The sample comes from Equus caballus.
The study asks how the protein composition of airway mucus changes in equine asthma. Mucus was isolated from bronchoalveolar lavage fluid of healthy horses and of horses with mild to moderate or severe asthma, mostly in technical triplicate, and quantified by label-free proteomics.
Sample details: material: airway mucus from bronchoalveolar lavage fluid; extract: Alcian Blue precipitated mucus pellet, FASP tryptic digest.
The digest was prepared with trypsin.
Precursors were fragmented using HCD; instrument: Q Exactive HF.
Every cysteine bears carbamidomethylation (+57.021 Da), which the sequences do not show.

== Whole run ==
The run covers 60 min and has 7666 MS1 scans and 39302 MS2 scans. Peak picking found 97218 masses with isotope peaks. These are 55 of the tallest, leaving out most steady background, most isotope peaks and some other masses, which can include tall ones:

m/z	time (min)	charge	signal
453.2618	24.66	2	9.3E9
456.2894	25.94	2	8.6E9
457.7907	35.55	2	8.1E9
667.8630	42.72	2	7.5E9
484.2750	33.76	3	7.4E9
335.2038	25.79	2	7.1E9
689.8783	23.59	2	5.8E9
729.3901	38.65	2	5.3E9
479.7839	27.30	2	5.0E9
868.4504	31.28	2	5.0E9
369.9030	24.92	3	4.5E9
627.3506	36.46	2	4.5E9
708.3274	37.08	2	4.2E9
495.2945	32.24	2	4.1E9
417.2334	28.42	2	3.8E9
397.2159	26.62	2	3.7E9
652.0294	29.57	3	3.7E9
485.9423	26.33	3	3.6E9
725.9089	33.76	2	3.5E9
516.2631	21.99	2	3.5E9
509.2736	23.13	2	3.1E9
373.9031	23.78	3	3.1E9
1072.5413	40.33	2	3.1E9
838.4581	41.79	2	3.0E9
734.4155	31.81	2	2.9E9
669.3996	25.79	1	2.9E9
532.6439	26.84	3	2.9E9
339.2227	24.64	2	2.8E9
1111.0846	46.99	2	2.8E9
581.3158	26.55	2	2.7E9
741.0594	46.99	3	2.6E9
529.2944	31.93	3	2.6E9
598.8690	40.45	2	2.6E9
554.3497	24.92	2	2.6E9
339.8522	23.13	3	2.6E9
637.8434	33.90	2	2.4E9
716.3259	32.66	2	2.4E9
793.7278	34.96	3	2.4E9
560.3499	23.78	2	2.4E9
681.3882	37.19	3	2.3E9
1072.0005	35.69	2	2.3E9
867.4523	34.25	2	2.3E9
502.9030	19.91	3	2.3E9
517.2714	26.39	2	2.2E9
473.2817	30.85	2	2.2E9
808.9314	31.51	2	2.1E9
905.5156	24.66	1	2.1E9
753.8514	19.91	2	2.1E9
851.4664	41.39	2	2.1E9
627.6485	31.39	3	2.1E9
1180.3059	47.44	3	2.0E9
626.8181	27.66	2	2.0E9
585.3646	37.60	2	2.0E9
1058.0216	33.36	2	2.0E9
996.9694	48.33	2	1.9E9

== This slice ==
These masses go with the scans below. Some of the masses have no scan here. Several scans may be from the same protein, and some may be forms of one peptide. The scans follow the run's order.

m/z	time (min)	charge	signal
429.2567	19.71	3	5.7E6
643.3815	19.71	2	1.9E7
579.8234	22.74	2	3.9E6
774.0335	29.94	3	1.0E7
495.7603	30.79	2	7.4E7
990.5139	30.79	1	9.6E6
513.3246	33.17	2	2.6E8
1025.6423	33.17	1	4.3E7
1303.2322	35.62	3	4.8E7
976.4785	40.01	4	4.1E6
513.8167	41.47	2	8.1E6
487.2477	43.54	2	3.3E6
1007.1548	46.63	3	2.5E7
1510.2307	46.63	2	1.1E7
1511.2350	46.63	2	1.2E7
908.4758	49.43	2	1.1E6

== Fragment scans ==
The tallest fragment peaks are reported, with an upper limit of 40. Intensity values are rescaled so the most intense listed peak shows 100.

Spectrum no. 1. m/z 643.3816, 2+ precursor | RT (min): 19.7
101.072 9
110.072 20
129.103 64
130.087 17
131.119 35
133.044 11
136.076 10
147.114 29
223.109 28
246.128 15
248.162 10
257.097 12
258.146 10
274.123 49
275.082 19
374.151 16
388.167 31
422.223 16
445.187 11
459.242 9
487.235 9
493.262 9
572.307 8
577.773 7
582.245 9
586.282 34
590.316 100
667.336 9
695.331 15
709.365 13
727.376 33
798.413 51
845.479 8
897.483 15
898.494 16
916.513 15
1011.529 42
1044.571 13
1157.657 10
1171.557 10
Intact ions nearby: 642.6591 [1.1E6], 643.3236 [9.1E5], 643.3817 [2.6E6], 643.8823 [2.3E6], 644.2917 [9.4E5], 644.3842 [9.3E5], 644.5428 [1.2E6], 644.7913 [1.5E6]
Annotation:
mz,ion
101.072,immonium Q
129.103,y1-H2O
130.087,y1-NH3
147.114,y1
258.146,y2-NH3
845.479,y7
916.513,y8
1044.571,y9
1157.657,y10
Proposed peptide: KLQATVQELQK (prob. 90%)
From: Coronin (CORO1A, F6Q6X3)

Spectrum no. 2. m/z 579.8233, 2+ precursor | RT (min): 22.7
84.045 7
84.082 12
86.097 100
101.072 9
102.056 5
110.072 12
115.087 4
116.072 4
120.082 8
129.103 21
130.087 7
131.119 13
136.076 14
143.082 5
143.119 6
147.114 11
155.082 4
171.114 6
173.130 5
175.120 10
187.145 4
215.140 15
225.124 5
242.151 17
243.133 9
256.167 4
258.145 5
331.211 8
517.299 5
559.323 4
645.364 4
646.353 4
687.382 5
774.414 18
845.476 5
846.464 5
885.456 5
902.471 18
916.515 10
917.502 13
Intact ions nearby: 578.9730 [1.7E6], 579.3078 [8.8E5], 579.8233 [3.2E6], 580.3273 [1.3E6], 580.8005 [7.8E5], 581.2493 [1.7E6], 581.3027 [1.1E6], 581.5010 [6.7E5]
Annotation:
mz,ion
84.045,immonium E-H2O
84.082,immonium K-NH3
86.097,immonium L/I
101.072,immonium Q
102.056,immonium E
129.103,y1-H2O
130.087,y1-NH3
147.114,y1
215.140,internal EL-CO
225.124,b2-NH3
242.151,b2
243.133,internal EL
258.145,y2-NH3
517.299,y4
646.353,y5
846.464,y7
917.502,y8
Proposed peptide: LQATVQ(+0.98)ELQK (prob. 85%); else anything else (prob. 15%)
From: Coronin (CORO1A, F6Q6X3)

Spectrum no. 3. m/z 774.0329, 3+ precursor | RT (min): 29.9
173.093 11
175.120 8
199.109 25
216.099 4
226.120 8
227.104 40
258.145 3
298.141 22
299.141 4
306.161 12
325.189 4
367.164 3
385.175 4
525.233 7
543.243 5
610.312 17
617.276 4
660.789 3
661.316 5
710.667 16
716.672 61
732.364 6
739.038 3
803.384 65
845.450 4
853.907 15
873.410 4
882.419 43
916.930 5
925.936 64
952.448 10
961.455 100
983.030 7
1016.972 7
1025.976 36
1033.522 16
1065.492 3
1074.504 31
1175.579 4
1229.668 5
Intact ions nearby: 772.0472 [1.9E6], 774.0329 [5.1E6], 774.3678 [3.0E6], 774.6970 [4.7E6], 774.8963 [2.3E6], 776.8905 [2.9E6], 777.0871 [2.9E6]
Annotation:
mz,ion
173.093,b2
175.120,y1
199.109,internal TP
216.099,internal ASG
227.104,internal PE
258.145,internal AVS
298.141,internal APE
306.161,y2
385.175,internal PEAS
543.243,internal PEASGT
610.312,y10(2+)
716.672,y20(3+)
803.384,y14(2+)
853.907,y15(2+)
873.410,y16-H2O(2+)
882.419,y16(2+)
916.930,y17-H2O(2+)
925.936,y17(2+)
952.448,y18-H2O(2+)
961.455,y18(2+)
1016.972,y19-H2O(2+)
1025.976,y19(2+)
1065.492,y20-H2O(2+)
1074.504,y20(2+)
Proposed peptide: TAPEASGTPSSDAVSRLEEEMR (prob. 90%)
From: Coronin (CORO1A, F6Q6X3)

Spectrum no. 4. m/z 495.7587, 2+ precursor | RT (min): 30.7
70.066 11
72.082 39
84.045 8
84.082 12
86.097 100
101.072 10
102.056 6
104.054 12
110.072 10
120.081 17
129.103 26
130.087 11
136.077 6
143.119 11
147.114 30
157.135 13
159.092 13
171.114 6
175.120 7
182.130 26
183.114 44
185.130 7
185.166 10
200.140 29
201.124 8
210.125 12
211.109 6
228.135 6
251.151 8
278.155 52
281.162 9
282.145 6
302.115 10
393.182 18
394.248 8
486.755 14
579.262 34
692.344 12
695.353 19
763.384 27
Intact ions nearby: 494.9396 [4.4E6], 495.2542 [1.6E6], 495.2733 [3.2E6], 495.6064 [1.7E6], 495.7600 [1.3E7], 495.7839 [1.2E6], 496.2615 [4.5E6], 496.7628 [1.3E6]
Annotation:
mz,ion
72.082,immonium V
84.045,immonium Q-NH3
84.082,immonium K-NH3
86.097,immonium L/I
101.072,a1
104.054,immonium M
129.103,y1-H2O
130.087,y1-NH3
143.119,internal VA-CO
147.114,y1
157.135,internal AL-CO
159.092,immonium W
171.114,internal VA
185.130,internal AL
200.140,a2
210.125,b2-H2O
211.109,b2-NH3
228.135,b2
278.155,y2
281.162,b3-H2O
282.145,b3-NH3
302.115,internal WD
393.182,y3
394.248,b4-H2O
486.755,prec-H2O(2+)
579.262,y4
692.344,y5
695.353,b6-H2O
763.384,y6
Proposed peptide: QVALWDMK (prob. 99%)
From: a variant or close relative of Coronin (CORO1A, F6Q6X3)

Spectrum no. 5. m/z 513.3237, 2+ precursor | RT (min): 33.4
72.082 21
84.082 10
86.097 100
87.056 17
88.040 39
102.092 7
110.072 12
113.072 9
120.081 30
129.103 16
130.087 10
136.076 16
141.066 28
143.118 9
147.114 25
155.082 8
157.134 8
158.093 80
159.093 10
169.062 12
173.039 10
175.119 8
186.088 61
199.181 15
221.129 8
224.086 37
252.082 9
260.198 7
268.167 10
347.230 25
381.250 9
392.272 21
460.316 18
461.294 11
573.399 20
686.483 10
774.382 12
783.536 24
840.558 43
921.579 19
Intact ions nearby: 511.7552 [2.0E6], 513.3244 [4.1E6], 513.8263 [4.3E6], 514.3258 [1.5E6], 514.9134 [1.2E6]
Annotation:
mz,ion
84.082,immonium K-NH3
86.097,immonium L/I
87.056,a1
129.103,y1-H2O
130.087,y1-NH3
147.114,y1
155.082,internal GP
158.093,a2
169.062,b2-NH3
186.088,b2
260.198,y2
268.167,internal GPL
347.230,y3
381.250,internal GPLL
392.272,y7(2+)
460.316,y4
573.399,y5
686.483,y6
783.536,y7
840.558,y8
Proposed peptide: NAGPLLISLK (prob. 99%)
From: Coronin (CORO1A, F6Q6X3)

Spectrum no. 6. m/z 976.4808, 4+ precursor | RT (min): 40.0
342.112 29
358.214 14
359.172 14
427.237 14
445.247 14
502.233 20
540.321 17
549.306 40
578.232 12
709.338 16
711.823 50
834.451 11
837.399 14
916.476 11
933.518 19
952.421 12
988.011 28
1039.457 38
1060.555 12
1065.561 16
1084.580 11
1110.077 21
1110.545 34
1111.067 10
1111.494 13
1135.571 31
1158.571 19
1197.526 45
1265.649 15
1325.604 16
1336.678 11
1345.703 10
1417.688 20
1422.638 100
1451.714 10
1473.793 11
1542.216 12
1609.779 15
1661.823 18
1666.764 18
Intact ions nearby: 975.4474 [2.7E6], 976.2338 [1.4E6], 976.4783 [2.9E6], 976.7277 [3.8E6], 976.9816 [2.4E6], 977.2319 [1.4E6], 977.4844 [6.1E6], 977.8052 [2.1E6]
Annotation: none
Proposed peptide: no confident match

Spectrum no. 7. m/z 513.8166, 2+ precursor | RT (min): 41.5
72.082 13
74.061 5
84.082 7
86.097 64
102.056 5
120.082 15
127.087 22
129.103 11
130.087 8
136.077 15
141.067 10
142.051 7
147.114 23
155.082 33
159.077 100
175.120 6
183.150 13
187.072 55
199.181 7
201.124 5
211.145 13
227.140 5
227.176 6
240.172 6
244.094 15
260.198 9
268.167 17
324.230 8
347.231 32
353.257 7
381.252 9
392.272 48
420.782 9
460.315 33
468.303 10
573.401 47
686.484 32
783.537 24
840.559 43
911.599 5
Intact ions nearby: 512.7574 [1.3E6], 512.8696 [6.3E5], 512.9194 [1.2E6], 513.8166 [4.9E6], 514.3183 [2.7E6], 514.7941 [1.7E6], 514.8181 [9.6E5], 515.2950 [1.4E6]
Against scan 5, this peptide measures about 0.99 Da heavier. The peaks in common include scan 5's y2, y3, y4, y5, y6, y7, y7(2+) and y8. Shifted by that mass: scan 5's b2 to 187.072.
Annotation:
mz,ion
84.082,immonium K-NH3
86.097,immonium L/I
127.087,internal GP-CO
129.103,y1-H2O
130.087,y1-NH3
147.114,y1
155.082,internal GP
159.077,a2
183.150,internal PL-CO
187.072,b2
199.181,internal LL-CO
201.124,internal IS
211.145,internal PL
227.176,internal LL
244.094,b3
260.198,y2
268.167,internal GPL
324.230,internal PLL
347.231,y3
381.252,internal GPLL
392.272,y7(2+)
420.782,y8(2+)
460.315,y4
573.401,y5
686.484,y6
783.537,y7
840.559,y8
911.599,y9
Proposed peptide: N(+0.98)AGPLLISLK (prob. 99%)
From: Coronin (CORO1A, F6Q6X3)

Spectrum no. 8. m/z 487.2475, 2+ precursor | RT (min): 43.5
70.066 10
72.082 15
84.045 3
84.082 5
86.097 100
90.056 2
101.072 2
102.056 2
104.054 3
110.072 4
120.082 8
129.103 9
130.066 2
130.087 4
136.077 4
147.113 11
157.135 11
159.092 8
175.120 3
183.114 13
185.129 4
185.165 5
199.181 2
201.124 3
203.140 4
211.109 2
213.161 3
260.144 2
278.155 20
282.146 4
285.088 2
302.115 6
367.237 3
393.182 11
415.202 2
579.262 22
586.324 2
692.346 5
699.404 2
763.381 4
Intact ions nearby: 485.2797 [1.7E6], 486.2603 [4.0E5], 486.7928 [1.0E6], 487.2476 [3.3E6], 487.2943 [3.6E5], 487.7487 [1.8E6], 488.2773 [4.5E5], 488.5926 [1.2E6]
Compared with scan 4, this peptide measures about 17.02 Da lighter. Shared peaks include scan 4's y1, y2, y3, y4, y5 and y6. Moved by the same mass: that scan's b2 to 211.109.
Annotation:
mz,ion
72.082,immonium V
84.045,a1
84.082,immonium K-NH3
86.097,immonium L/I
101.072,immonium Q
104.054,immonium M
129.103,y1-H2O
130.087,y1-NH3
147.113,y1
157.135,internal AL-CO
159.092,immonium W
183.114,a2
185.129,internal AL
211.109,b2
260.144,y2-H2O
278.155,y2
282.146,b3
302.115,internal WD
393.182,y3
415.202,internal LWD
579.262,y4
692.346,y5
763.381,y6
Proposed peptide: (-17.03)-QVALWDMK (prob. 99%)
From: a variant or close relative of Coronin (CORO1A, F6Q6X3)

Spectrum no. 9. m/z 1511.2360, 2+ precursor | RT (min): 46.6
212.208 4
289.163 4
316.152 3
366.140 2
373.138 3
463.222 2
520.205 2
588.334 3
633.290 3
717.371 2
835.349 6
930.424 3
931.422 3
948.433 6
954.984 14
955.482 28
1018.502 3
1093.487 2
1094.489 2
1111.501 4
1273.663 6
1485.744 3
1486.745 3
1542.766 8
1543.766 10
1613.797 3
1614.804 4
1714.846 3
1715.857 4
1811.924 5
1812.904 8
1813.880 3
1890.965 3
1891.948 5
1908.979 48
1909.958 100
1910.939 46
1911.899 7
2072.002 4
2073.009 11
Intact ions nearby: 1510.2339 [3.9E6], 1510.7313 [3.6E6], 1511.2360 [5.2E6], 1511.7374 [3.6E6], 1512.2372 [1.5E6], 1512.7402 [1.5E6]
Annotation:
mz,ion
289.163,y3
316.152,b3
373.138,internal QED
463.222,b4
520.205,internal FQED
588.334,y5
717.371,y6
835.349,b7
930.424,b8-H2O
931.422,b8-H2O 13C
948.433,b8
954.984,y19(2+)
955.482,y19(2+) 13C
1018.502,y9
1093.487,b9-H2O
1094.489,b9-H2O 13C
1111.501,b9
1273.663,y12
1485.744,y14
1486.745,y14 13C
1542.766,y15
1543.766,y15 13C
1613.797,y16
1614.804,y16 13C
1714.846,y17
1715.857,y17 13C
1891.948,y19-NH3
2072.002,y20
2073.009,y20 13C
Proposed peptide: SDLFQEDLYPPTAGPDAALTAEEWLGGR isolated at M+2 (prob. 99%)
From: Coronin (CORO1A, F6Q6X3)

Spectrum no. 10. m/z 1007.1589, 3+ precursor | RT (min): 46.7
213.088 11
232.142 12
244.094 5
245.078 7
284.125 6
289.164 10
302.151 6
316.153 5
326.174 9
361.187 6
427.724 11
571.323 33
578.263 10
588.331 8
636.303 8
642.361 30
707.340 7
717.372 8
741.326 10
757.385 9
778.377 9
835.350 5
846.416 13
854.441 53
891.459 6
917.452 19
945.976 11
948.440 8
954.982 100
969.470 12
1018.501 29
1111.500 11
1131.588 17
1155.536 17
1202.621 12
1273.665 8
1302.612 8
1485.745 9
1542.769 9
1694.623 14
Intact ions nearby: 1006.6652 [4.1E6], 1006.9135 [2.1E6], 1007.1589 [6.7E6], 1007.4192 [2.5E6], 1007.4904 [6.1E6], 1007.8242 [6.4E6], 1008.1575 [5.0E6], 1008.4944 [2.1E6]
Annotation:
mz,ion
213.088,internal PD
232.142,y2
245.078,internal ED
284.125,internal PDA
289.164,y3
316.153,b3
588.331,y5
717.372,y6
835.350,b7
846.416,y7
917.452,y8
945.976,y19-H2O(2+)
948.440,b8
954.982,y19(2+)
1018.501,y9
1111.500,b9
1131.588,y10
1202.621,y11
1273.665,y12
1485.745,y14
1542.769,y15
Proposed peptide: SDLFQEDLYPPTAGPDAALTAEEWLGGR (prob. 99%)
From: Coronin (CORO1A, F6Q6X3)

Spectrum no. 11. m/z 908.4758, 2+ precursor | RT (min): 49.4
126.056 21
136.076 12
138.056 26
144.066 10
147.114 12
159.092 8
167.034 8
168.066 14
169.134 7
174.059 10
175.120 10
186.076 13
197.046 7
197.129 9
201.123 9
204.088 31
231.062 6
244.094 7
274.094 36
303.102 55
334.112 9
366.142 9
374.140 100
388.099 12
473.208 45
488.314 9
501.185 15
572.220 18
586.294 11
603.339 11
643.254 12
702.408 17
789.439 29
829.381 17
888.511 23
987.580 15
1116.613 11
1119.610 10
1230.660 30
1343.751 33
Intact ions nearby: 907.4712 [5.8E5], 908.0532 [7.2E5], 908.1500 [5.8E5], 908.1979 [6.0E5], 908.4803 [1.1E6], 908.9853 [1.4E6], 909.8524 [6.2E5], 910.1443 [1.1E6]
Annotation:
mz,ion
147.114,y1
174.059,b1
231.062,internal DD
244.094,internal NE
303.102,b2
374.140,b3
473.208,b4
488.314,y4
586.294,b5
603.339,y5
702.408,y6
789.439,y7
829.381,b7
888.511,y8
987.580,y9
1116.613,y10
1230.660,y11
1343.751,y12
Proposed peptide: (+42.01)-MEAVLNEVVSVDDLLK (prob. 99%)
From: Mitochondrial fission 1 protein (FIS1, A0A3Q2H7N6)

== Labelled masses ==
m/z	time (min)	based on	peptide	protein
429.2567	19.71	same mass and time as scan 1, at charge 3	KLQATVQELQK	CORO1A
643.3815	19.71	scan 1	KLQATVQELQK	CORO1A
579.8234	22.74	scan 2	LQATVQ(+0.98)ELQK	CORO1A
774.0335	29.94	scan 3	TAPEASGTPSSDAVSRLEEEMR	CORO1A
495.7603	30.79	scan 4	QVALWDMK	a variant or close relative of CORO1A
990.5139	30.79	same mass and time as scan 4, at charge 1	QVALWDMK	a variant or close relative of CORO1A
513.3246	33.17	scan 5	NAGPLLISLK	CORO1A
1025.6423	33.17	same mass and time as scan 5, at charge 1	NAGPLLISLK	CORO1A
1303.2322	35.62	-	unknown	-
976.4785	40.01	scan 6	unknown	-
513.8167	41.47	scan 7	N(+0.98)AGPLLISLK	CORO1A
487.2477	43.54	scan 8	(-17.03)-QVALWDMK	a variant or close relative of CORO1A
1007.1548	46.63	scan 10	SDLFQEDLYPPTAGPDAALTAEEWLGGR	CORO1A
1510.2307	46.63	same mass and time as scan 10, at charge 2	SDLFQEDLYPPTAGPDAALTAEEWLGGR	CORO1A
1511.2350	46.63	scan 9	SDLFQEDLYPPTAGPDAALTAEEWLGGR isolated at M+2	CORO1A
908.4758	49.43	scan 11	(+42.01)-MEAVLNEVVSVDDLLK	FIS1

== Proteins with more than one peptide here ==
- Scans 1, 2, 3, 4, 5, 7, 8, 9 and 10: 6 peptides of Coronin (CORO1A, F6Q6X3) or of its close relatives.